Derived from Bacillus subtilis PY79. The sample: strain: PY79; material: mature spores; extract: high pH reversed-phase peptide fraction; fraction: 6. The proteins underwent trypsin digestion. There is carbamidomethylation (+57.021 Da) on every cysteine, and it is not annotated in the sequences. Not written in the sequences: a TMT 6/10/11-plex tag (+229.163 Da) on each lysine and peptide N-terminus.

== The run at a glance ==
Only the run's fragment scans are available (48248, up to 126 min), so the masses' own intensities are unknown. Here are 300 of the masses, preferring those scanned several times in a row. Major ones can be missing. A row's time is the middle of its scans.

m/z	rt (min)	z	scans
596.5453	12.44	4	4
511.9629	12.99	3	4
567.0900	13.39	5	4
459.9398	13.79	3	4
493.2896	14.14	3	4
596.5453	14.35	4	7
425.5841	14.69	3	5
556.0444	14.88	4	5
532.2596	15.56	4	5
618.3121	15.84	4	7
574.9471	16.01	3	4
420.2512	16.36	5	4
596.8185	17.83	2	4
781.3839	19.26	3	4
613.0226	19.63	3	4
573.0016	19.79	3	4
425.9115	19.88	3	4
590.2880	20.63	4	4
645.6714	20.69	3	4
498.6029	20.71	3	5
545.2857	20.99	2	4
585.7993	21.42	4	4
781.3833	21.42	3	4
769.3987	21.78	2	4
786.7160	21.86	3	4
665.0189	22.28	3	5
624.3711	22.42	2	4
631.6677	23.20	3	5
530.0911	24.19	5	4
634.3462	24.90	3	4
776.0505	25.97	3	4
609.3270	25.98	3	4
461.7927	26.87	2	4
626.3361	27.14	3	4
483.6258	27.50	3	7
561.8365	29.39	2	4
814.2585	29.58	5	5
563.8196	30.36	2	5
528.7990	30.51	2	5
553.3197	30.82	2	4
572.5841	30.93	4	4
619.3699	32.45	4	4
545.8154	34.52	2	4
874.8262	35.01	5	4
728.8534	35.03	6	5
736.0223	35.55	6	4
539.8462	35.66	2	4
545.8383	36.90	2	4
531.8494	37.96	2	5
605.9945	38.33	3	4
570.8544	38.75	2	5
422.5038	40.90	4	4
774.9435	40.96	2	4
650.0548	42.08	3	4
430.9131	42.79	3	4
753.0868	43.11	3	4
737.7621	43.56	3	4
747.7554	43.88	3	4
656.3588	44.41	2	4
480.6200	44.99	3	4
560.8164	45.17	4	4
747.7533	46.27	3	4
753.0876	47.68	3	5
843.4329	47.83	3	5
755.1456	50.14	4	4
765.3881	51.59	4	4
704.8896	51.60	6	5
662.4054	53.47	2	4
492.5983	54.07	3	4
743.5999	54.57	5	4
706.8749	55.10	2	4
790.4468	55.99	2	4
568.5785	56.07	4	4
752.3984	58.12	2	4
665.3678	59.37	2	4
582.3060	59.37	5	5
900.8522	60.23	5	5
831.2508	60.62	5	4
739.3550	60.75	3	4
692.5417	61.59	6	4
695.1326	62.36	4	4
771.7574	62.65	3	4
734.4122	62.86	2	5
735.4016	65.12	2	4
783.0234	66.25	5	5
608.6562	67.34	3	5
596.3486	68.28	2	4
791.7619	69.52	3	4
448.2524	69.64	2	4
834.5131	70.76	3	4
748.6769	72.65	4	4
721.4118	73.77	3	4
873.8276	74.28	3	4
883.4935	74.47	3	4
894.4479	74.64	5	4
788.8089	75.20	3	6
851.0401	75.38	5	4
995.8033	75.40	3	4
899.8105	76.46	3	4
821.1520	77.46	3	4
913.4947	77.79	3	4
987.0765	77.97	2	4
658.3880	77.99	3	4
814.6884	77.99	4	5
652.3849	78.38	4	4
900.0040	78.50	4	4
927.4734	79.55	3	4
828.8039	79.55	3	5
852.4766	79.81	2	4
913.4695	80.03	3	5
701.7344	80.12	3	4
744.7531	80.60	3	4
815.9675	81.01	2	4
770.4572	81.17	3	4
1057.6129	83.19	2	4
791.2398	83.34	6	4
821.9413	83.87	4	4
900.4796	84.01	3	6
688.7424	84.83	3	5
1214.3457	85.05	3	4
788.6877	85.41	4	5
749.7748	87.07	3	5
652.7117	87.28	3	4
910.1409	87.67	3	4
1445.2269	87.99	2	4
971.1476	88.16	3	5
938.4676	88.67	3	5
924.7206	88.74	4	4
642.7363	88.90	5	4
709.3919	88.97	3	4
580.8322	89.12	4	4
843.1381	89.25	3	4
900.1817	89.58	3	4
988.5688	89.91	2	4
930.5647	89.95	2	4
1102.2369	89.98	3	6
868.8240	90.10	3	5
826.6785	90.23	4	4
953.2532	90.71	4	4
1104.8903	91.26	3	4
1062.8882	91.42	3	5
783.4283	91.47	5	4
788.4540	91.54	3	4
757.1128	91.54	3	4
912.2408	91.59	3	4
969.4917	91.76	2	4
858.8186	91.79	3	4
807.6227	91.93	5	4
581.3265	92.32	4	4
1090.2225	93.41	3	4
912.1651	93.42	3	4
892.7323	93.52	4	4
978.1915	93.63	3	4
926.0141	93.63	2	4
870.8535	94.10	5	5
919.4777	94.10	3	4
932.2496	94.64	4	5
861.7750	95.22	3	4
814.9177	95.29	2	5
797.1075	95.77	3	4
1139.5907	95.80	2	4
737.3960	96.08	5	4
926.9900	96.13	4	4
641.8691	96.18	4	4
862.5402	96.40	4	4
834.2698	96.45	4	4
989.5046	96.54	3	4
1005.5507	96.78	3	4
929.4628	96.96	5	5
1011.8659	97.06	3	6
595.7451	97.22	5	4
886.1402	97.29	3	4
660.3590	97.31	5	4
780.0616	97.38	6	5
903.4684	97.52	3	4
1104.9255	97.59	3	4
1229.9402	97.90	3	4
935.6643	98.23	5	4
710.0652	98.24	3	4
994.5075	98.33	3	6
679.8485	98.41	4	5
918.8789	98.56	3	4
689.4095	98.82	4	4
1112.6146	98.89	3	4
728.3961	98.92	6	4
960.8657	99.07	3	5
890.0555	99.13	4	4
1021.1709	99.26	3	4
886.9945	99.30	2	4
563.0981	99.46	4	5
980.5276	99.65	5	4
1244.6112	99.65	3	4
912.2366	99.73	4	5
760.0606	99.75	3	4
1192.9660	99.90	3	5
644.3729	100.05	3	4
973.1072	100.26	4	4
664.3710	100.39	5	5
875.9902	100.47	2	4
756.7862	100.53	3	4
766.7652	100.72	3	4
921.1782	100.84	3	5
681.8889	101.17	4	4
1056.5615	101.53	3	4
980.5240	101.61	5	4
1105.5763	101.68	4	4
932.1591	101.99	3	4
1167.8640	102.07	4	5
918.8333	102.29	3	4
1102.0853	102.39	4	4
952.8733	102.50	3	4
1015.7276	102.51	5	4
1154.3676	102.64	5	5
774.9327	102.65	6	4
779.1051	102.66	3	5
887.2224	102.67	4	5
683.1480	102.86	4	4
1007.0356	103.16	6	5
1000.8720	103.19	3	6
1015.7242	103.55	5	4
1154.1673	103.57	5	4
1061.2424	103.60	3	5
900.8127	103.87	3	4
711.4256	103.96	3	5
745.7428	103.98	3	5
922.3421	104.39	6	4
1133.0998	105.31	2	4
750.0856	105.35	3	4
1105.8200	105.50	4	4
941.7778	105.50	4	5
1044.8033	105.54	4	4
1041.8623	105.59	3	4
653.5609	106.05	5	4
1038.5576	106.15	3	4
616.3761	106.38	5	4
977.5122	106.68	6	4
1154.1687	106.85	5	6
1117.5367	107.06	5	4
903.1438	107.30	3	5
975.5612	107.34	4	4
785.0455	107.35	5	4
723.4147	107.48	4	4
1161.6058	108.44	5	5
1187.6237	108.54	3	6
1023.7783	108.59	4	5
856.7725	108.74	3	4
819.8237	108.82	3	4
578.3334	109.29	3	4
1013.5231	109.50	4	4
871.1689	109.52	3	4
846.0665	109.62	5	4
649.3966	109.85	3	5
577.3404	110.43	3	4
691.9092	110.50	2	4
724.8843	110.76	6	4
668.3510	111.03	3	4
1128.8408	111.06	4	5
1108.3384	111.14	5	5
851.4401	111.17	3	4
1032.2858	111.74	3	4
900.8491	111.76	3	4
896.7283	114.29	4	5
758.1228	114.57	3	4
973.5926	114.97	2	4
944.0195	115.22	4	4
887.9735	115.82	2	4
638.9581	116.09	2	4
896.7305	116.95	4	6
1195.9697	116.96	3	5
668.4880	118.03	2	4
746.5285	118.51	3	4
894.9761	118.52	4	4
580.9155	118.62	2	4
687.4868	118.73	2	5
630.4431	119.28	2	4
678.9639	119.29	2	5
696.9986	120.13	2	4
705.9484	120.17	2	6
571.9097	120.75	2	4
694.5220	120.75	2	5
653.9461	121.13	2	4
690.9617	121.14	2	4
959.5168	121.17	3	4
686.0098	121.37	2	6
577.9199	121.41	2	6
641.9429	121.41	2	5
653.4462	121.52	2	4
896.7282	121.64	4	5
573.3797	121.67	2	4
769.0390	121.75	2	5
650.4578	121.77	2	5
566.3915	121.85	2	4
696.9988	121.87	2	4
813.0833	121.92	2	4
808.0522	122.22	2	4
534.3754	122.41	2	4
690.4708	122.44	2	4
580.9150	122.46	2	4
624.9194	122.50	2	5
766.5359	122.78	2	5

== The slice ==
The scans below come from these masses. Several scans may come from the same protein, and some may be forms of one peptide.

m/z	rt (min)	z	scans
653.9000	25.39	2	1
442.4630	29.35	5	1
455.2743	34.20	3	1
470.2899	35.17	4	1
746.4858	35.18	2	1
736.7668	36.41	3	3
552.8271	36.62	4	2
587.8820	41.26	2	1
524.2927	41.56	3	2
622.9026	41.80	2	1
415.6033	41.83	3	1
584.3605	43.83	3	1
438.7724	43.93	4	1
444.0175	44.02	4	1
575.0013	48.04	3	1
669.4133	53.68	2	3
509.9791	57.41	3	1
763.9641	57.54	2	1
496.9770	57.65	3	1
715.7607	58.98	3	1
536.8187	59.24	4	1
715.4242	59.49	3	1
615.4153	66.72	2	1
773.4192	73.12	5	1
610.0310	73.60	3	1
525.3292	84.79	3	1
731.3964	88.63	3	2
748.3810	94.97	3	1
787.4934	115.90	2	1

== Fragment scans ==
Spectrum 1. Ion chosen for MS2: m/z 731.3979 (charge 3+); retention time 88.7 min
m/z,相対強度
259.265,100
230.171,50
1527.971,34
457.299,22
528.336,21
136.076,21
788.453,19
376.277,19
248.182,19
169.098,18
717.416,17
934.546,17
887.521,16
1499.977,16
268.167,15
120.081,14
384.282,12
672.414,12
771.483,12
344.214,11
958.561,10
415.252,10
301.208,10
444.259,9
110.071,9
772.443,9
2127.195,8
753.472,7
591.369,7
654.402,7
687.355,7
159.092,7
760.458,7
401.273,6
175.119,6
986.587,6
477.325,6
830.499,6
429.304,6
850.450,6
Plausible peptides:
#1 ELLSVYFIM[+15.9949]GSN[+0.9840]NTK at M+1 (confidence 85%)
#2 something unlisted (confidence 15%)
From: Thiamine-phosphate synthase (thiE, P39594)
Peaks accounted for: 230.171 = whole tag, 136.076 = imm Y, 376.277 = y1, 934.546 = b6, 120.081 = imm F, 672.414 = b4, 771.483 = b5, 753.472 = b5-H2O, 591.369 = y3, 654.402 = b4-H2O, 477.325 = y2, 850.450 = y6

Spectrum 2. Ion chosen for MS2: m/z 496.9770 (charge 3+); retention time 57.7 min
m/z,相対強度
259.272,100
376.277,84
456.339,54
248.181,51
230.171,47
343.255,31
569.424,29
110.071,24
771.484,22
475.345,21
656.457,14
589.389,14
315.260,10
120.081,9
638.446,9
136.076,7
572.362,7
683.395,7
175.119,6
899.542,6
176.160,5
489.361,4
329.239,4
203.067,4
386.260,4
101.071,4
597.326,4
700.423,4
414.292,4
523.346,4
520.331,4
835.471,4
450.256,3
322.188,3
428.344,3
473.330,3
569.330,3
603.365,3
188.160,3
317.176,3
Plausible peptides:
#1 IILSDQNVK at M+1 (confidence 99%)
From: Succinate--CoA ligase [ADP-forming] subunit beta (sucC, P80886)
Peaks accounted for: 376.277 = y1, 456.339 = b2, 230.171 = whole tag, 343.255 = b1, 569.424 = b3, 771.484 = b5, 475.345 = y2, 656.457 = b4, 589.389 = y3, 315.260 = a1, 638.446 = b4-H2O, 572.362 = y3-NH3, 899.542 = b6, 203.067 = int(SD), 101.071 = imm Q, 700.423 = y4-NH3, 428.344 = a2

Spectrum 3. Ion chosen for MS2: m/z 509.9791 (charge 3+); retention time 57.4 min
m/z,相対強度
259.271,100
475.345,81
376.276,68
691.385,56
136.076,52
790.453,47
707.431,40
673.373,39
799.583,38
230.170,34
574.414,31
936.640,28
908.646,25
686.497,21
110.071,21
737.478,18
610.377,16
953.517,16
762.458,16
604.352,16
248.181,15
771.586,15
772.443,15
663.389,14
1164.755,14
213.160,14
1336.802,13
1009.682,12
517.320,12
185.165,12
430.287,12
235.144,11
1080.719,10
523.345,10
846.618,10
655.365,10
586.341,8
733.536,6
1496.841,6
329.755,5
Plausible peptides:
#1 SLSSSVYVVK at M+1 (confidence 99%)
From: Succinate--CoA ligase [ADP-forming] subunit beta (sucC, P80886)
Peaks accounted for: 475.345 = y2, 376.276 = y1, 691.385 = b5, 136.076 = imm Y, 790.453 = b6, 673.373 = b5-H2O, 230.170 = whole tag, 574.414 = y3, 737.478 = y4, 953.517 = b7, 762.458 = a6, 604.352 = b4, 772.443 = b6-H2O, 663.389 = a5, 517.320 = b3, 430.287 = b2, 586.341 = b4-H2O

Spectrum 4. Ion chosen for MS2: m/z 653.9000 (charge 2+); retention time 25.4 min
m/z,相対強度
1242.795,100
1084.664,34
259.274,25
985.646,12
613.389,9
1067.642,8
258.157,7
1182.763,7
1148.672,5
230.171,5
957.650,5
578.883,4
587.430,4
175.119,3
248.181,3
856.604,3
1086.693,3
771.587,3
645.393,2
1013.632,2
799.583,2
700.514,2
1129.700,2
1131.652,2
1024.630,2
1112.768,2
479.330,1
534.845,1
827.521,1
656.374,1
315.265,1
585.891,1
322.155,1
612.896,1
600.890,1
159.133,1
Plausible peptides:
#1 KLVGEM[+15.9949]R (confidence 90%)
From: Iron-sulfur cluster carrier protein (salA, P50863)
Peaks accounted for: 985.646 = b5, 258.157 = y2-CH4SO, 230.171 = whole tag, 957.650 = a5, 587.430 = b1, 175.119 = y1, 856.604 = b4, 771.587 = a3, 645.393 = prec-NH3^2, 799.583 = b3, 700.514 = b2, 656.374 = y6-CH4SO, 322.155 = y2

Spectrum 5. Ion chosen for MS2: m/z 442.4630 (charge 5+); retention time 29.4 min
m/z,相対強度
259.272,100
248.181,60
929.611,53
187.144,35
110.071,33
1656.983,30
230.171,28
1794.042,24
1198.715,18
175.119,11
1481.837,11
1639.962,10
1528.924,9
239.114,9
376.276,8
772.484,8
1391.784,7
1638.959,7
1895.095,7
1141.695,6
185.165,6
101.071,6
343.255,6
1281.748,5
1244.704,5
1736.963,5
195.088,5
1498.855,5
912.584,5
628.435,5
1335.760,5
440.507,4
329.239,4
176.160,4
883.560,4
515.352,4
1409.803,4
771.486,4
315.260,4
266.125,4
Plausible peptides:
#1 TLVTHQTGPDGQVIKR (confidence 90%)
From: Succinate--CoA ligase [ADP-forming] subunit beta (sucC, P80886)
Peaks accounted for: 929.611 = y6, 110.071 = imm H, 230.171 = whole tag, 1198.715 = y9, 175.119 = y1, 1141.695 = y8, 101.071 = imm Q, 1281.748 = y10-H2O, 912.584 = y6-NH3, 628.435 = y3-NH3, 515.352 = y2-NH3, 1409.803 = y11-H2O

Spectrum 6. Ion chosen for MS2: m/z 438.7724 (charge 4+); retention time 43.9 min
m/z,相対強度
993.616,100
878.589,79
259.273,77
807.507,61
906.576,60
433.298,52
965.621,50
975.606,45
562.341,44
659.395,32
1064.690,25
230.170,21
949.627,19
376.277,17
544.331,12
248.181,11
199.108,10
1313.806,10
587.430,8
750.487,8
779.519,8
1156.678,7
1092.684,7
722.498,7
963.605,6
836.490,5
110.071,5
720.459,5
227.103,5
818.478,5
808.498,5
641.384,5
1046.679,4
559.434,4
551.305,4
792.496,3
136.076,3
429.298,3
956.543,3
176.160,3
Plausible peptides:
#1 KYGVSVPEGK at M+1 (confidence 99%)
From: Succinate--CoA ligase [ADP-forming] subunit beta (sucC, P80886)
Peaks accounted for: 993.616 = b5, 878.589 = a4, 906.576 = b4, 433.298 = y2, 965.621 = a5, 975.606 = b5-H2O, 562.341 = y3, 659.395 = y4, 1064.690 = a6, 230.170 = whole tag, 376.277 = y1, 544.331 = y3-H2O, 199.108 = int(PE-CO), 587.430 = b1, 750.487 = b2, 779.519 = a3, 1092.684 = b6, 722.498 = a2, 227.103 = int(PE), 641.384 = y4-H2O, 559.434 = a1, 136.076 = imm Y

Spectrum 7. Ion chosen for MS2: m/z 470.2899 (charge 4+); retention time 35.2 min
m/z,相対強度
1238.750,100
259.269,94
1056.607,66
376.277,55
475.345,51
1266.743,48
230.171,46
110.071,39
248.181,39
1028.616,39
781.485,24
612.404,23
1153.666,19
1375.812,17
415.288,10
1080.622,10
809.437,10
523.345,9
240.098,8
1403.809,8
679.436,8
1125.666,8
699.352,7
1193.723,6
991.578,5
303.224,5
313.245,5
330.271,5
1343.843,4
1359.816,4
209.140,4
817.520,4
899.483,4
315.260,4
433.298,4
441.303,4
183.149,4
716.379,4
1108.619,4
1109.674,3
Plausible peptides:
#1 Q[-17.0265]QETKPIHVK (confidence 35%)
#2 QQ[-17.0265]ETKPIHVK (confidence 35%)
#3 something unlisted (confidence 30%)
Same sequence; the site is what is uncertain.
From: Probable spore germination lipoprotein YlaJ (ylaJ, O07634), if the peptide is right
Peaks accounted for (top candidate): 1238.750 = a7, 1056.607 = b5, 376.277 = y1, 475.345 = y2, 1266.743 = b7, 230.171 = whole tag, 110.071 = imm H, 1028.616 = a5, 612.404 = y3, 1153.666 = b6, 1375.812 = a8, 1403.809 = b8, 1125.666 = a6, 699.352 = b4

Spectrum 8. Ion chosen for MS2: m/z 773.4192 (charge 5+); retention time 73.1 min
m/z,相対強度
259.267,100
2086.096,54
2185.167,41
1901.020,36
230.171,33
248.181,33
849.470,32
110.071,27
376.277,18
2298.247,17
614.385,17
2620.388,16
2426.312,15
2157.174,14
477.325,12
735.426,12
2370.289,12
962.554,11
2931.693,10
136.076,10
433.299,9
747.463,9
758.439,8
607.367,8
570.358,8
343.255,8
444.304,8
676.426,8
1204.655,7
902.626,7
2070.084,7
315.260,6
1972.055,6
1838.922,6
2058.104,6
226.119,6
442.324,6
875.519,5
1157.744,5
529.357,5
Plausible peptides:
#1 LTYQNLLPQSEDSQASGKPEFVNVTSHGK at M+1 (confidence 85%)
#2 something unlisted (confidence 15%)
From: Spore germination protein B3 (gerBC, P39571)
Peaks accounted for: 230.171 = whole tag, 849.470 = b5, 110.071 = imm H, 376.277 = y1, 735.426 = b4, 962.554 = b6, 136.076 = imm Y, 433.299 = y2, 758.439 = y5, 607.367 = b3, 570.358 = y3, 343.255 = b1, 444.304 = b2, 315.260 = a1

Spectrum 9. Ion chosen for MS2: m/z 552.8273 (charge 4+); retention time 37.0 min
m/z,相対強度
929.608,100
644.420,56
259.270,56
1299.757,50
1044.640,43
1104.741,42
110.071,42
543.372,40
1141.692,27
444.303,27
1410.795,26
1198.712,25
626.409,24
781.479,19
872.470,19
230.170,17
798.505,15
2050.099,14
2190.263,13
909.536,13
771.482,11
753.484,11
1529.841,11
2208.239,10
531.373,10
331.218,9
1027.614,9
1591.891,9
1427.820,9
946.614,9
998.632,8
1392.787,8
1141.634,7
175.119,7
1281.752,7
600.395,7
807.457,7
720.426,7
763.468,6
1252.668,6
The same neutral mass as scan 5, in a different charge state, but 8 min later. Shared peaks include that scan's y1, y6, y8 and y9.
Plausible peptides:
#1 TLVTHQTGPDGQVIKR (confidence 99%)
From: Succinate--CoA ligase [ADP-forming] subunit beta (sucC, P80886)
Peaks accounted for: 929.608 = y6, 644.420 = b4, 1299.757 = y10, 1044.640 = y7, 110.071 = imm H, 543.372 = b3, 1141.692 = y8, 444.303 = b2, 1410.795 = y11-NH3, 1198.712 = y9, 626.409 = b4-H2O, 781.479 = b5, 230.170 = whole tag, 909.536 = b6, 753.484 = a5, 331.218 = b1, 1027.614 = y7-NH3, 1427.820 = y11, 175.119 = y1, 1281.752 = y10-H2O, 763.468 = b5-H2O

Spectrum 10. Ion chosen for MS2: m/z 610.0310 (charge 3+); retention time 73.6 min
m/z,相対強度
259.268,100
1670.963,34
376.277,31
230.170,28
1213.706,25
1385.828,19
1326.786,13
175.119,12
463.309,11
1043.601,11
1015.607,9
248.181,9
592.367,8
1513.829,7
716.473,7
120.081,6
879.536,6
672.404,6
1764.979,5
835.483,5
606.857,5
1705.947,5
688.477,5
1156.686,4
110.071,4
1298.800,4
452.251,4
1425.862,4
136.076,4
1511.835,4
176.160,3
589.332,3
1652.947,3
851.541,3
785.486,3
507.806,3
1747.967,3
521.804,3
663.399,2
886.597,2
Plausible peptides:
#1 KEYYIGLVLDR at M+1 (confidence 90%)
From: Succinate--CoA ligase [ADP-forming] subunit beta (sucC, P80886)
Peaks accounted for: 230.170 = whole tag, 175.119 = y1, 716.473 = b2, 879.536 = b3, 672.404 = y6, 606.857 = b6^2, 688.477 = a2, 136.076 = imm Y, 851.541 = a3, 785.486 = y7, 521.804 = b4^2, 663.399 = b7^2

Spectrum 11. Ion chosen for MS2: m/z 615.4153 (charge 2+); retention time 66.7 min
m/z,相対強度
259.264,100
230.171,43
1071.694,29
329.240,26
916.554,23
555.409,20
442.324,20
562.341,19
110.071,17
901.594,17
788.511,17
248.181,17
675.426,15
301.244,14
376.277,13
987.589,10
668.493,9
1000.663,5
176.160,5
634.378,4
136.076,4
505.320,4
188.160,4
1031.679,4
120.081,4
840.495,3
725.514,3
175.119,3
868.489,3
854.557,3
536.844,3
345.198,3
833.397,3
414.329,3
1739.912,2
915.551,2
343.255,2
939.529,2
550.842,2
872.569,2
Plausible peptides:
#1 VILLGEK (confidence 99%)
From: Spore germination protein B3 (gerBC, P39571)
Peaks accounted for: 230.171 = whole tag, 329.240 = b1, 555.409 = b3, 442.324 = b2, 562.341 = y3, 901.594 = y6, 788.511 = y5, 675.426 = y4, 301.244 = a1, 376.277 = y1, 668.493 = b4, 505.320 = y2, 725.514 = b5, 854.557 = b6, 414.329 = a2

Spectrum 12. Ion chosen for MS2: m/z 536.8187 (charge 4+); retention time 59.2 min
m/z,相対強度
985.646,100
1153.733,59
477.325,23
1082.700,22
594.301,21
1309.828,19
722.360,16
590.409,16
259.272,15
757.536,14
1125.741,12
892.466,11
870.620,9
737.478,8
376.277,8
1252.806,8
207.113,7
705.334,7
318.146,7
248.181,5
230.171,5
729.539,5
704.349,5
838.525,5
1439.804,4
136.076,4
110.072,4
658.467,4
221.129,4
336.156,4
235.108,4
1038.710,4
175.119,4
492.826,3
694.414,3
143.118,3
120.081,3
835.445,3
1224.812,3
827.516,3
Plausible peptides:
#1 KAVIDPAVGLQGYQAR (confidence 99%)
From: Succinate--CoA ligase [ADP-forming] subunit beta (sucC, P80886)
Peaks accounted for: 985.646 = b5, 1153.733 = b7, 1082.700 = b6, 594.301 = y5, 1309.828 = b9, 722.360 = y6, 757.536 = b3, 1125.741 = a7, 892.466 = y8, 870.620 = b4, 1252.806 = b8, 705.334 = y6-NH3, 230.171 = whole tag, 729.539 = a3, 136.076 = imm Y, 658.467 = b2, 175.119 = y1, 835.445 = y7, 1224.812 = a8

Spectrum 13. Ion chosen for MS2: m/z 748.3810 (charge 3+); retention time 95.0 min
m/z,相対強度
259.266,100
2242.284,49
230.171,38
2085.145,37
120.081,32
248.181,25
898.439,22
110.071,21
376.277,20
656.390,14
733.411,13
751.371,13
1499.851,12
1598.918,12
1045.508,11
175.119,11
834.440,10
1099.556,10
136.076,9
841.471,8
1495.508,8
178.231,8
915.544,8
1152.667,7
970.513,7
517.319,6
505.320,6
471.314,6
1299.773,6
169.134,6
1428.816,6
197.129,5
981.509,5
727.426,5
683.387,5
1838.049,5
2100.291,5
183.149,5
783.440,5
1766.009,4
Plausible peptides:
#1 VM[+15.9949]SMGFFVEENAPVVWR (confidence 60%)
#2 VMSM[+15.9949]GFFVEENAPVVWR (confidence 40%)
Same sequence; the site is what is uncertain.
From: Iron-sulfur cluster carrier protein (salA, P50863)
Peaks accounted for (top candidate): 230.171 = whole tag, 120.081 = imm F, 898.439 = b6, 656.390 = y5, 751.371 = b5, 1045.508 = b7, 175.119 = y1, 834.440 = b6-CH4SO, 1099.556 = y9, 841.471 = y7, 970.513 = y8, 981.509 = b7-CH4SO, 727.426 = y6

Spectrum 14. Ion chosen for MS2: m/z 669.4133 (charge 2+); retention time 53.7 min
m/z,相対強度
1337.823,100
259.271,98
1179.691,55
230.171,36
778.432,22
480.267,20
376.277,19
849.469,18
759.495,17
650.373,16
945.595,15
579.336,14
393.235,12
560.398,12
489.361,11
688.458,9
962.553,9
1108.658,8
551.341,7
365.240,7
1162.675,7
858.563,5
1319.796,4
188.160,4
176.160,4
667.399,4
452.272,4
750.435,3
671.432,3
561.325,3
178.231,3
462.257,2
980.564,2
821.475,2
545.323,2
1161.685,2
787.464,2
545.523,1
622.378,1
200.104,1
Plausible peptides:
#1 YSVAQALK (confidence 99%)
From: Probable spore germination lipoprotein YlaJ (ylaJ, O07634)
Peaks accounted for: 1337.823 = prec, 230.171 = whole tag, 778.432 = b5, 480.267 = b2, 376.277 = y1, 849.469 = b6, 759.495 = y5, 650.373 = b4, 945.595 = y7, 579.336 = b3, 393.235 = b1, 560.398 = y3, 489.361 = y2, 688.458 = y4, 962.553 = b7, 551.341 = a3, 365.240 = a1, 858.563 = y6, 452.272 = a2, 750.435 = a5, 671.432 = y4-NH3, 561.325 = b3-H2O, 462.257 = b2-H2O, 821.475 = a6, 622.378 = a4

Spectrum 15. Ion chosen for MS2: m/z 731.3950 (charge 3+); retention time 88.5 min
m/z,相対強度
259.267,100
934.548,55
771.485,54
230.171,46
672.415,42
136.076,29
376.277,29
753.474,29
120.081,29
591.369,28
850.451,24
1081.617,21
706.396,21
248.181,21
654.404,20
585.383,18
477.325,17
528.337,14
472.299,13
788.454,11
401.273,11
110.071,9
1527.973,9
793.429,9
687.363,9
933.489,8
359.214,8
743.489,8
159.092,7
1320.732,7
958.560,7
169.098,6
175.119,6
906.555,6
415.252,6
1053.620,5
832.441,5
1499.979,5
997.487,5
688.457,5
Plausible peptides:
#1 ELLSVYFIM[+15.9949]GSN[+0.9840]NTK at M+1 (confidence 90%)
From: Thiamine-phosphate synthase (thiE, P39594)
Peaks accounted for: 934.548 = b6, 771.485 = b5, 230.171 = whole tag, 672.415 = b4, 136.076 = imm Y, 376.277 = y1, 753.474 = b5-H2O, 120.081 = imm F, 591.369 = y3, 850.451 = y6, 1081.617 = b7, 706.396 = y4, 654.404 = b4-H2O, 585.383 = b3, 477.325 = y2, 472.299 = b2, 793.429 = y5, 933.489 = y7-CH4SO, 359.214 = b1, 743.489 = a5, 906.555 = a6, 1053.620 = a7, 832.441 = y6-H2O, 997.487 = y7

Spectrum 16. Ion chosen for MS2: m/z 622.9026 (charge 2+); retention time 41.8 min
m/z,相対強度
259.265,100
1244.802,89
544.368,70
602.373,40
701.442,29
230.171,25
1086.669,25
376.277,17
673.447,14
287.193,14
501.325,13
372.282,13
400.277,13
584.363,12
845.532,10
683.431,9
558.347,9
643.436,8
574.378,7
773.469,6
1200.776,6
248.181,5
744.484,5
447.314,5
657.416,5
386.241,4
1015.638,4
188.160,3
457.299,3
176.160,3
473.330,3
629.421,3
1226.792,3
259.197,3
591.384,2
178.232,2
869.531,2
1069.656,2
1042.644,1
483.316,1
Plausible peptides:
#1 GITTVPAK (confidence 99%)
From: UPF0750 membrane protein YitT (yitT, P39803)
Peaks accounted for: 1244.802 = prec, 544.368 = y3, 602.373 = b4, 701.442 = b5, 230.171 = whole tag, 376.277 = y1, 673.447 = a5, 287.193 = b1, 501.325 = b3, 372.282 = a2, 400.277 = b2, 584.363 = b4-H2O, 845.532 = y6, 683.431 = b5-H2O, 643.436 = y4, 574.378 = a4, 744.484 = y5, 447.314 = y2, 473.330 = a3, 259.197 = a1, 869.531 = b7, 483.316 = b3-H2O

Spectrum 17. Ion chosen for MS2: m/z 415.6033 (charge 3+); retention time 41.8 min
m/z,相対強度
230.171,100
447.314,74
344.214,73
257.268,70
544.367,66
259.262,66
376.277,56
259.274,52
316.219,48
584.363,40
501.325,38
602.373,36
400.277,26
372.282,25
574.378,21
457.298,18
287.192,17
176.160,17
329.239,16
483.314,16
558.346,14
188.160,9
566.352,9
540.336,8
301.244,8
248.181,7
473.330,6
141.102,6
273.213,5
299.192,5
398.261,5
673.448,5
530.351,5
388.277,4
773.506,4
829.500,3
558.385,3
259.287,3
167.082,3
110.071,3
The same neutral mass as scan 16, at another charge and at about the same time. Recurring here: scan 16's b1, b2, b3, b4, y1, y2 and y3.
Plausible peptides:
#1 GITTVPAK (confidence 99%)
From: UPF0750 membrane protein YitT (yitT, P39803)
Peaks accounted for: 230.171 = whole tag, 447.314 = y2, 544.367 = y3, 376.277 = y1, 584.363 = b4-H2O, 501.325 = b3, 602.373 = b4, 400.277 = b2, 372.282 = a2, 574.378 = a4, 287.192 = b1, 483.314 = b3-H2O, 473.330 = a3

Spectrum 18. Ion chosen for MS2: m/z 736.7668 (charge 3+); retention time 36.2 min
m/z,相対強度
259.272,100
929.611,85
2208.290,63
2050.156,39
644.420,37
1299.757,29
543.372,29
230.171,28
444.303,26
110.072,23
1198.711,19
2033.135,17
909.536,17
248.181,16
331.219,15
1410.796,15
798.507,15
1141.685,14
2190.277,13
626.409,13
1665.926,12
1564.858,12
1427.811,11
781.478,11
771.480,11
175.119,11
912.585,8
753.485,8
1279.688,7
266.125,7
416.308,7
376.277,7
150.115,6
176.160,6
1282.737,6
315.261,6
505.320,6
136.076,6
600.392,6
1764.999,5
The same neutral mass as scan 5, in a different charge state, but 7 min later. Recurring here: that scan's y1, y6, y8 and y9.
Plausible peptides:
#1 TLVTHQTGPDGQVIKR (confidence 99%)
From: Succinate--CoA ligase [ADP-forming] subunit beta (sucC, P80886)
Peaks accounted for: 929.611 = y6, 2208.290 = prec, 644.420 = b4, 1299.757 = y10, 543.372 = b3, 230.171 = whole tag, 444.303 = b2, 110.072 = imm H, 1198.711 = y9, 909.536 = b6, 331.219 = b1, 1410.796 = y11-NH3, 1141.685 = y8, 626.409 = b4-H2O, 1665.926 = y13, 1427.811 = y11, 781.478 = b5, 175.119 = y1, 912.585 = y6-NH3, 753.485 = a5, 1279.688 = b10, 266.125 = int(HQ), 416.308 = a2, 1282.737 = y10-NH3, 1764.999 = y14

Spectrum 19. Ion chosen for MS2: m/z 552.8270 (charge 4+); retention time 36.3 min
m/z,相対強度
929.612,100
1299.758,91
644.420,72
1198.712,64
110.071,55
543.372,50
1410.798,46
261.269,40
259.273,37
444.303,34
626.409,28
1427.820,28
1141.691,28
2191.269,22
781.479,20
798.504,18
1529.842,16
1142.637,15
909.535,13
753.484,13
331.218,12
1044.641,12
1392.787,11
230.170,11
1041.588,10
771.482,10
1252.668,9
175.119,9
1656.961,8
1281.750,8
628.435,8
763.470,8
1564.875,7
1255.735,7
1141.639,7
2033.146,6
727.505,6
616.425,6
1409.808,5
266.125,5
Same neutral mass as scan 5, in a different charge state, but 7 min later. The peaks in common include that scan's y1, y6, y8 and y9.
Plausible peptides:
#1 TLVTHQTGPDGQVIKR (confidence 99%)
From: Succinate--CoA ligase [ADP-forming] subunit beta (sucC, P80886)
Peaks accounted for: 929.612 = y6, 1299.758 = y10, 644.420 = b4, 1198.712 = y9, 110.071 = imm H, 543.372 = b3, 1410.798 = y11-NH3, 444.303 = b2, 626.409 = b4-H2O, 1427.820 = y11, 1141.691 = y8, 781.479 = b5, 909.535 = b6, 753.484 = a5, 331.218 = b1, 1044.641 = y7, 230.170 = whole tag, 175.119 = y1, 1281.750 = y10-H2O, 628.435 = y3-NH3, 763.470 = b5-H2O, 1564.875 = y12, 727.505 = y4-NH3, 616.425 = a4, 1409.808 = y11-H2O, 266.125 = int(HQ)

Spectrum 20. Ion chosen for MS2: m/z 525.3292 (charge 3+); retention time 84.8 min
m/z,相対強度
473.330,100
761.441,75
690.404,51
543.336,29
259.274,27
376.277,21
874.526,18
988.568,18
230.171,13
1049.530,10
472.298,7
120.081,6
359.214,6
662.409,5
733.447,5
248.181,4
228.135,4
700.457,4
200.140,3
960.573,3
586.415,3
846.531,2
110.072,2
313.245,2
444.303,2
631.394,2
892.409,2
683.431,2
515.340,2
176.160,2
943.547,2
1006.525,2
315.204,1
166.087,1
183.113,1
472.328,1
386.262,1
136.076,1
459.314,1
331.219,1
Plausible peptides:
#1 EIAFAINIPK (confidence 99%)
From: Succinate--CoA ligase [ADP-forming] subunit beta (sucC, P80886)
Peaks accounted for: 473.330 = y2, 761.441 = b5, 690.404 = b4, 543.336 = b3, 376.277 = y1, 874.526 = b6, 988.568 = b7, 230.171 = whole tag, 472.298 = b2, 120.081 = imm F, 359.214 = b1, 662.409 = a4, 733.447 = a5, 228.135 = int(IN), 700.457 = y4, 200.140 = int(IN-CO), 960.573 = a7, 586.415 = y3, 846.531 = a6, 444.303 = a2, 683.431 = y4-NH3, 515.340 = a3, 331.219 = a1

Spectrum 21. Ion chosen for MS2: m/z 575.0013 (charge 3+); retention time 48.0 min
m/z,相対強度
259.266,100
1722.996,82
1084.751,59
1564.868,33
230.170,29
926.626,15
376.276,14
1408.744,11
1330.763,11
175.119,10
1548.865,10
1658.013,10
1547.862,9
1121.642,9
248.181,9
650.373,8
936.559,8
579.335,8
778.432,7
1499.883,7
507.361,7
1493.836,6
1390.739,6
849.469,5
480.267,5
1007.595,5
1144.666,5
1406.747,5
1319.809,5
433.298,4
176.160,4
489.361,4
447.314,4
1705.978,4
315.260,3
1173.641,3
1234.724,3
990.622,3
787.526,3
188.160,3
Relative to scan 14, the neutral mass is about 385.17 Da heavier. Recurring here: that scan's b2, b3, b4, b5 and b6. Shifted by that mass: that scan's y5 to 1144.666 (y8 here), y7 to 1330.763 (y10 here).
Plausible peptides:
#1 YSVAQALKNDR (confidence 90%)
From: Probable spore germination lipoprotein YlaJ (ylaJ, O07634)
Peaks accounted for: 1722.996 = prec, 230.170 = whole tag, 1330.763 = y10, 175.119 = y1, 650.373 = b4, 579.335 = b3, 778.432 = b5, 849.469 = b6, 480.267 = b2, 1144.666 = y8, 1319.809 = b8

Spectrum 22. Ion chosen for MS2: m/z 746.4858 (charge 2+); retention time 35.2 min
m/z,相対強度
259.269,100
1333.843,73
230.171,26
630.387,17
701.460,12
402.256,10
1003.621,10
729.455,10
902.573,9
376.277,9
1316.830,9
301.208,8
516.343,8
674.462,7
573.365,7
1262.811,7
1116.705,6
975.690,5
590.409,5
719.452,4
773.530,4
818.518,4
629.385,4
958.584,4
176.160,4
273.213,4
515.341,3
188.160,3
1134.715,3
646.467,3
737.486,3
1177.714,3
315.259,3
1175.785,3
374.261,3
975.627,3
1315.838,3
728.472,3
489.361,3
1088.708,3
Plausible peptides:
#1 SKVETIK (confidence 99%)
From: Probable spore germination lipoprotein YlaJ (ylaJ, O07634)
Peaks accounted for: 230.171 = whole tag, 1003.621 = b5, 902.573 = b4, 376.277 = y1, 674.462 = b2, 1116.705 = b6, 590.409 = y3, 719.452 = y4, 773.530 = b3, 818.518 = y5, 646.467 = a2, 737.486 = prec-H2O^2, 1175.785 = y6, 975.627 = a5, 489.361 = y2, 1088.708 = a6

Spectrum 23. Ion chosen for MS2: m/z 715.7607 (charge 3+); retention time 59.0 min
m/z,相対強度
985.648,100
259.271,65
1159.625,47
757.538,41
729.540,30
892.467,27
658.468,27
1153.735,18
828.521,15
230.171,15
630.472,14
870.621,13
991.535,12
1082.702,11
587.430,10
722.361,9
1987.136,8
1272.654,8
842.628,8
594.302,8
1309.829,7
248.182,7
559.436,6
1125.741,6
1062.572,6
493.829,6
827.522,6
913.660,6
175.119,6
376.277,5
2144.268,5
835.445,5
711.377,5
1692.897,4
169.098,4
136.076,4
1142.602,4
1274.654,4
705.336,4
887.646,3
Plausible peptides:
#1 KAVIDPAVGLQGYQAR at M+1 (confidence 99%)
From: Succinate--CoA ligase [ADP-forming] subunit beta (sucC, P80886)
Peaks accounted for: 985.648 = b5, 1159.625 = y11, 757.538 = b3, 729.540 = a3, 892.467 = y8, 658.468 = b2, 1153.735 = b7, 230.171 = whole tag, 630.472 = a2, 870.621 = b4, 991.535 = y9, 1082.702 = b6, 587.430 = b1, 722.361 = y6, 842.628 = a4, 594.302 = y5, 1309.829 = b9, 559.436 = a1, 1125.741 = a7, 1062.572 = y10, 175.119 = y1, 2144.268 = prec, 835.445 = y7, 169.098 = int(PA), 136.076 = imm Y, 1142.602 = y11-NH3, 1274.654 = y12, 705.336 = y6-NH3

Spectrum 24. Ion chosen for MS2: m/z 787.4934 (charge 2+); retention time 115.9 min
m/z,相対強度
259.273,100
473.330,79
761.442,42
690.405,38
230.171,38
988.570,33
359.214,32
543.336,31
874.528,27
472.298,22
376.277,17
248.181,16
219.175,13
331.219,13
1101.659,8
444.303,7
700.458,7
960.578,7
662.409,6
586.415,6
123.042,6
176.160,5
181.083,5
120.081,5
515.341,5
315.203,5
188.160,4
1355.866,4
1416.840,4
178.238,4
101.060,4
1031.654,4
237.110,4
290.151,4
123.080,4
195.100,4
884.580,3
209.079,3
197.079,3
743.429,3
Same neutral mass as scan 20, at another charge, but 31 min later. Shared peaks include that scan's b4, b5, b6, b7, y1, y2, y3 and y4.
Plausible peptides:
#1 EIAFAINIPK (confidence 99%)
From: Succinate--CoA ligase [ADP-forming] subunit beta (sucC, P80886)
Peaks accounted for: 473.330 = y2, 761.442 = b5, 690.405 = b4, 230.171 = whole tag, 988.570 = b7, 359.214 = b1, 543.336 = b3, 874.528 = b6, 472.298 = b2, 376.277 = y1, 331.219 = a1, 1101.659 = b8, 444.303 = a2, 700.458 = y4, 960.578 = a7, 662.409 = a4, 586.415 = y3, 120.081 = imm F, 515.341 = a3, 1031.654 = y7, 290.151 = int(AFA), 884.580 = y6, 743.429 = b5-H2O

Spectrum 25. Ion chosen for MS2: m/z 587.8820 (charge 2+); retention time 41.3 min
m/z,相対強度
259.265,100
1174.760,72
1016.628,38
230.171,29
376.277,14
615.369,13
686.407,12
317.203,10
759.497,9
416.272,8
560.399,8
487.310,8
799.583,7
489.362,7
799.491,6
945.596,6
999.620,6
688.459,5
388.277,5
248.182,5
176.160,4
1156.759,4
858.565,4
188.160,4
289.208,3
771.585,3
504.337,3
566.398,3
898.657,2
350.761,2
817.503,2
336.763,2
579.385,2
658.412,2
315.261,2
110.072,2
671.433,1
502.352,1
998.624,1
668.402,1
Against scan 14, this peptide measures about 163.06 Da lighter. Shared peaks include scan 14's y1, y2, y3, y4, y5 and y6. Moved by the same mass: that scan's b2 to 317.203 (b1 here), b3 to 416.272 (b2 here), b4 to 487.310 (b3 here), b5 to 615.369 (b4 here), b6 to 686.407 (b5 here).
Plausible peptides:
#1 SVAQALK (confidence 99%)
From: Probable spore germination lipoprotein YlaJ (ylaJ, O07634)
Peaks accounted for: 1174.760 = prec, 230.171 = whole tag, 376.277 = y1, 615.369 = b4, 686.407 = b5, 317.203 = b1, 759.497 = y5, 416.272 = b2, 560.399 = y3, 487.310 = b3, 489.362 = y2, 799.491 = b6, 688.459 = y4, 388.277 = a2, 858.565 = y6, 289.208 = a1, 658.412 = a5, 671.433 = y4-NH3, 668.402 = b5-H2O

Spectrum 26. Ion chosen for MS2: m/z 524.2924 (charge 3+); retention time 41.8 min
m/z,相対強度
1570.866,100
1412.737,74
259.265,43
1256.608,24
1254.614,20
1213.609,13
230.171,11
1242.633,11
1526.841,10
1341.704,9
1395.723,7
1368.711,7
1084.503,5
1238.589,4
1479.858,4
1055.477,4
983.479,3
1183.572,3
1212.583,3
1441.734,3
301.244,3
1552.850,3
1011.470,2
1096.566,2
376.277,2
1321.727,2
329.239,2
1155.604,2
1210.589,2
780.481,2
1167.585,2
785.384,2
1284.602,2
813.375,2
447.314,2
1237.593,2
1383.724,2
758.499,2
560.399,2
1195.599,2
Plausible peptides:
#1 DNGTRTDIAK, carrying a sodium ion in place of a proton (+21.982 Da) at an undetermined site (confidence 25%)
#2 something unlisted (confidence 75%)
From: Probable spore germination lipoprotein YlaJ (ylaJ, O07634), if the peptide is right
Peaks accounted for: 1570.866 = prec, 230.171 = whole tag, 983.479 = a7, 1011.470 = b7, 376.277 = y1, 447.314 = y2, 560.399 = y3, 1195.599 = b9

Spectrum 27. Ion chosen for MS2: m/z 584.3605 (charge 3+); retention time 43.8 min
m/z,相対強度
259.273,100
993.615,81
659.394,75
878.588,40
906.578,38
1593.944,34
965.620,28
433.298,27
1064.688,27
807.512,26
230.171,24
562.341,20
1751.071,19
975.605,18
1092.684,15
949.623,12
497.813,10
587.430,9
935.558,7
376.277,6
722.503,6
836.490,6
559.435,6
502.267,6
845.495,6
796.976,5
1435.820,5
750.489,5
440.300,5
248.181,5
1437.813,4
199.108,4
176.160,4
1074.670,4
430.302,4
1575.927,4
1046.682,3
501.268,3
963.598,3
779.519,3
Plausible peptides:
#1 KYGVSVPEGK (confidence 99%)
From: Succinate--CoA ligase [ADP-forming] subunit beta (sucC, P80886)
Peaks accounted for: 993.615 = b5, 659.394 = y4, 878.588 = a4, 906.578 = b4, 965.620 = a5, 433.298 = y2, 1064.688 = a6, 807.512 = b3, 230.171 = whole tag, 562.341 = y3, 1751.071 = prec, 975.605 = b5-H2O, 1092.684 = b6, 587.430 = b1, 376.277 = y1, 722.503 = a2, 559.435 = a1, 845.495 = y6, 750.489 = b2, 1074.670 = b6-H2O, 779.519 = a3

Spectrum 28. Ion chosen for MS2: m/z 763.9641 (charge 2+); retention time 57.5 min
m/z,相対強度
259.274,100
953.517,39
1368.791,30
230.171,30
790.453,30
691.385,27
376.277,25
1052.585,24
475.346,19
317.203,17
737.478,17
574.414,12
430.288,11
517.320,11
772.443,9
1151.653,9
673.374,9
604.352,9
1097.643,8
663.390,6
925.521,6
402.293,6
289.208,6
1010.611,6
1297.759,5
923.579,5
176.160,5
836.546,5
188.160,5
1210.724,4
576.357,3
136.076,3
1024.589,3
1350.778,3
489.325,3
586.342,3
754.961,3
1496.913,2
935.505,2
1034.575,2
Plausible peptides:
#1 SLSSSVYVVK (confidence 99%)
From: Succinate--CoA ligase [ADP-forming] subunit beta (sucC, P80886)
Peaks accounted for: 953.517 = b7, 230.171 = whole tag, 790.453 = b6, 691.385 = b5, 376.277 = y1, 1052.585 = b8, 475.346 = y2, 317.203 = b1, 737.478 = y4, 574.414 = y3, 430.288 = b2, 517.320 = b3, 772.443 = b6-H2O, 1151.653 = b9, 673.374 = b5-H2O, 604.352 = b4, 1097.643 = y8, 663.390 = a5, 925.521 = a7, 402.293 = a2, 289.208 = a1, 1010.611 = y7, 923.579 = y6, 836.546 = y5, 1210.724 = y9, 576.357 = a4, 136.076 = imm Y, 1024.589 = a8, 489.325 = a3, 586.342 = b4-H2O, 754.961 = prec-H2O^2, 935.505 = b7-H2O, 1034.575 = b8-H2O

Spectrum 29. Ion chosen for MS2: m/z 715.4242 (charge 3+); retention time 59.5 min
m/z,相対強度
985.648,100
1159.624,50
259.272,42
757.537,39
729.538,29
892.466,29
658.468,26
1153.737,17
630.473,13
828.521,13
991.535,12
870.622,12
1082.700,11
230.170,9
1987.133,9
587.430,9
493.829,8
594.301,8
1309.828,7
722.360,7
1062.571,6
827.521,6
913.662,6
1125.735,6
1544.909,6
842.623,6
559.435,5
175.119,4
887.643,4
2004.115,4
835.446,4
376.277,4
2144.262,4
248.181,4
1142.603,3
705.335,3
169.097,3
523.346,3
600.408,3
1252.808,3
The same neutral mass as scan 12, in a different charge state and at about the same time. Recurring here: scan 12's b7, b8, b9, y1, y5, y6, y7 and y8.
Plausible peptides:
#1 KAVIDPAVGLQGYQAR (confidence 99%)
From: Succinate--CoA ligase [ADP-forming] subunit beta (sucC, P80886)
Peaks accounted for: 985.648 = b5, 1159.624 = y11, 757.537 = b3, 729.538 = a3, 892.466 = y8, 658.468 = b2, 1153.737 = b7, 630.473 = a2, 991.535 = y9, 870.622 = b4, 1082.700 = b6, 230.170 = whole tag, 587.430 = b1, 594.301 = y5, 1309.828 = b9, 722.360 = y6, 1062.571 = y10, 1125.735 = a7, 842.623 = a4, 559.435 = a1, 175.119 = y1, 835.446 = y7, 2144.262 = prec, 1142.603 = y11-NH3, 705.335 = y6-NH3, 169.097 = int(PA), 1252.808 = b8

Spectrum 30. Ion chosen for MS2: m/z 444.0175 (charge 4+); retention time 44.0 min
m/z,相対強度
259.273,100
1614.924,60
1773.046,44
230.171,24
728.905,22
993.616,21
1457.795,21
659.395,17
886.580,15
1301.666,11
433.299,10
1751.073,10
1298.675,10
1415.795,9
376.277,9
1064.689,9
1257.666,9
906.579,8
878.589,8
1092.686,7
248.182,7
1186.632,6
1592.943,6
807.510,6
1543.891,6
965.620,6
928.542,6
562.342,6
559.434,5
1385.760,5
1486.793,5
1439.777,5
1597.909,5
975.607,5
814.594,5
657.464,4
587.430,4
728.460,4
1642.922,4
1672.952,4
Against scan 27, the neutral mass is about 21.98 Da heavier. The peaks in common include that scan's b1, b3, b4, b5, b6, y1 and y2.
Plausible peptides:
#1 KYGVSVPEGK + a sodium ion in place of a proton (+21.982 Da) (site open) (confidence 90%)
From: Succinate--CoA ligase [ADP-forming] subunit beta (sucC, P80886)
Peaks accounted for: 1773.046 = prec, 230.171 = whole tag, 993.616 = b5, 433.299 = y2, 376.277 = y1, 1064.689 = a6, 906.579 = b4, 878.589 = a4, 1092.686 = b6, 1186.632 = y9, 807.510 = b3, 965.620 = a5, 559.434 = a1, 975.607 = b5-H2O, 587.430 = b1

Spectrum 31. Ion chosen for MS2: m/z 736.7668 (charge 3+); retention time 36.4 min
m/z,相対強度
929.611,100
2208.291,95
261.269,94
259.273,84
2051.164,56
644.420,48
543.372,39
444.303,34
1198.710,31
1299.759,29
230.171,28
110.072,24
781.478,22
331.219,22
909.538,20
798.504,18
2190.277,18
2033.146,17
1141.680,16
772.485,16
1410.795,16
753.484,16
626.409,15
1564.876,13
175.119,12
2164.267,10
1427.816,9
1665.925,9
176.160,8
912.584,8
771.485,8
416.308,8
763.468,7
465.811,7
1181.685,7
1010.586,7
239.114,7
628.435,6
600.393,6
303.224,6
Same precursor as scan 18 and at about the same time. The peaks in common include that scan's b5, b6, y1, y6, y9, y10, y11 and y13.
Plausible peptides:
#1 TLVTHQTGPDGQVIKR (confidence 99%)
From: Succinate--CoA ligase [ADP-forming] subunit beta (sucC, P80886)
Peaks accounted for: 929.611 = y6, 2208.291 = prec, 644.420 = b4, 543.372 = b3, 444.303 = b2, 1198.710 = y9, 1299.759 = y10, 230.171 = whole tag, 110.072 = imm H, 781.478 = b5, 331.219 = b1, 909.538 = b6, 1410.795 = y11-NH3, 753.484 = a5, 626.409 = b4-H2O, 1564.876 = y12, 175.119 = y1, 1427.816 = y11, 1665.925 = y13, 912.584 = y6-NH3, 416.308 = a2, 763.468 = b5-H2O, 1181.685 = y9-NH3, 1010.586 = b7, 239.114 = int(TH), 628.435 = y3-NH3, 303.224 = a1

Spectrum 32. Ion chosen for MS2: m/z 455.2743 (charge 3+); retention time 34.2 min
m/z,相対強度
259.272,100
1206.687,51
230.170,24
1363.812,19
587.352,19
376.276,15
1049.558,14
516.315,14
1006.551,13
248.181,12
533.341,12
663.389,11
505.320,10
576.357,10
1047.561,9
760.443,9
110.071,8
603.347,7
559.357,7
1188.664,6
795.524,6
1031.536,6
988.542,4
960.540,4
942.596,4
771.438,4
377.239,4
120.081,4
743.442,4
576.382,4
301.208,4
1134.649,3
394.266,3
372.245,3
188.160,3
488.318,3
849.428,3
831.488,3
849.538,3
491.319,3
Plausible peptides:
#1 FRAPSAEK (confidence 99%)
From: Iron-sulfur cluster carrier protein (salA, P50863)
Peaks accounted for: 230.170 = whole tag, 1363.812 = prec, 587.352 = b3-NH3, 376.276 = y1, 516.315 = b2-NH3, 533.341 = b2, 663.389 = y4, 505.320 = y2, 576.357 = y3, 760.443 = y5, 988.542 = b7, 771.438 = b5-NH3, 377.239 = b1, 120.081 = imm F, 576.382 = a3, 831.488 = y6

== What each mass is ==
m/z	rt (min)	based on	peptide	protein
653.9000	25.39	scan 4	KLVGEM[+15.9949]R	salA
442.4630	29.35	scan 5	TLVTHQTGPDGQVIKR	sucC
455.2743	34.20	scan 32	FRAPSAEK	salA
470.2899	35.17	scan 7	Q[-17.0265]QETKPIHVK (only a guess)	ylaJ, if the peptide is right
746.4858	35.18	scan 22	SKVETIK	ylaJ
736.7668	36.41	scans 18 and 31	TLVTHQTGPDGQVIKR	sucC
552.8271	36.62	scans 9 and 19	TLVTHQTGPDGQVIKR	sucC
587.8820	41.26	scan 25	SVAQALK	ylaJ
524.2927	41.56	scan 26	DNGTRTDIAK + a sodium ion in place of a proton (+21.982 Da) (site open) (only a guess)	ylaJ, if the peptide is right
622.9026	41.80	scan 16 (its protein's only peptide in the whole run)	GITTVPAK	yitT (rests on one peptide)
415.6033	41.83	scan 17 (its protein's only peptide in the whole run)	GITTVPAK	yitT (rests on one peptide)
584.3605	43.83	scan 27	KYGVSVPEGK	sucC
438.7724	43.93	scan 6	KYGVSVPEGK at M+1	sucC
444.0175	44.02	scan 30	KYGVSVPEGK plus a sodium ion in place of a proton (+21.982 Da), site not determined	sucC
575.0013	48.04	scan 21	YSVAQALKNDR	ylaJ
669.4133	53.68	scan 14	YSVAQALK	ylaJ
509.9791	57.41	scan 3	SLSSSVYVVK at M+1	sucC
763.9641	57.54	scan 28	SLSSSVYVVK	sucC
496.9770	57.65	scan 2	IILSDQNVK at M+1	sucC
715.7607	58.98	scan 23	KAVIDPAVGLQGYQAR at M+1	sucC
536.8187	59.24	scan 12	KAVIDPAVGLQGYQAR	sucC
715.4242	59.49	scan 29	KAVIDPAVGLQGYQAR	sucC
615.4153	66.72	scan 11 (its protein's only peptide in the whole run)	VILLGEK	gerBC (rests on one peptide)
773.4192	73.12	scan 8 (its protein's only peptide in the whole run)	LTYQNLLPQSEDSQASGKPEFVNVTSHGK at M+1	gerBC (rests on one peptide)
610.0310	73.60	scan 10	KEYYIGLVLDR at M+1	sucC
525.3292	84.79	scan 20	EIAFAINIPK	sucC
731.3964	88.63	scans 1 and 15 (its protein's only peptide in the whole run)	ELLSVYFIM[+15.9949]GSN[+0.9840]NTK at M+1	thiE (rests on one peptide)
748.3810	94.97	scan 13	VM[+15.9949]SMGFFVEENAPVVWR (site uncertain)	salA
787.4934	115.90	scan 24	EIAFAINIPK	sucC

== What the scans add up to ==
- Scans 2, 3, 5, 6, 9, 10, 12, 18, 19, 20, 23, 24, 27, 28, 29, 30 and 31: 7 peptides of Succinate--CoA ligase [ADP-forming] subunit beta (sucC, P80886). These scans cover residues 14-23, 37-46, 80-95, 106-116, 146-171 and 304-312 of its 385 residues.
- Scans 4, 13 and 32: 3 peptides of Iron-sulfur cluster carrier protein (salA, P50863). These scans cover residues 9-15, 89-96 and 177-193 of its 352 residues.
- Scans 8 and 11: 2 peptides of Spore germination protein B3 (gerBC, P39571). These scans cover residues 47-75 and 98-104 of its 374 residues.
- Scans 14, 21, 22 and 25: 4 peptides of Probable spore germination lipoprotein YlaJ (ylaJ, O07634). These scans cover residues 98-115 of its 209 residues. Scans 7 and 26 may belong here too.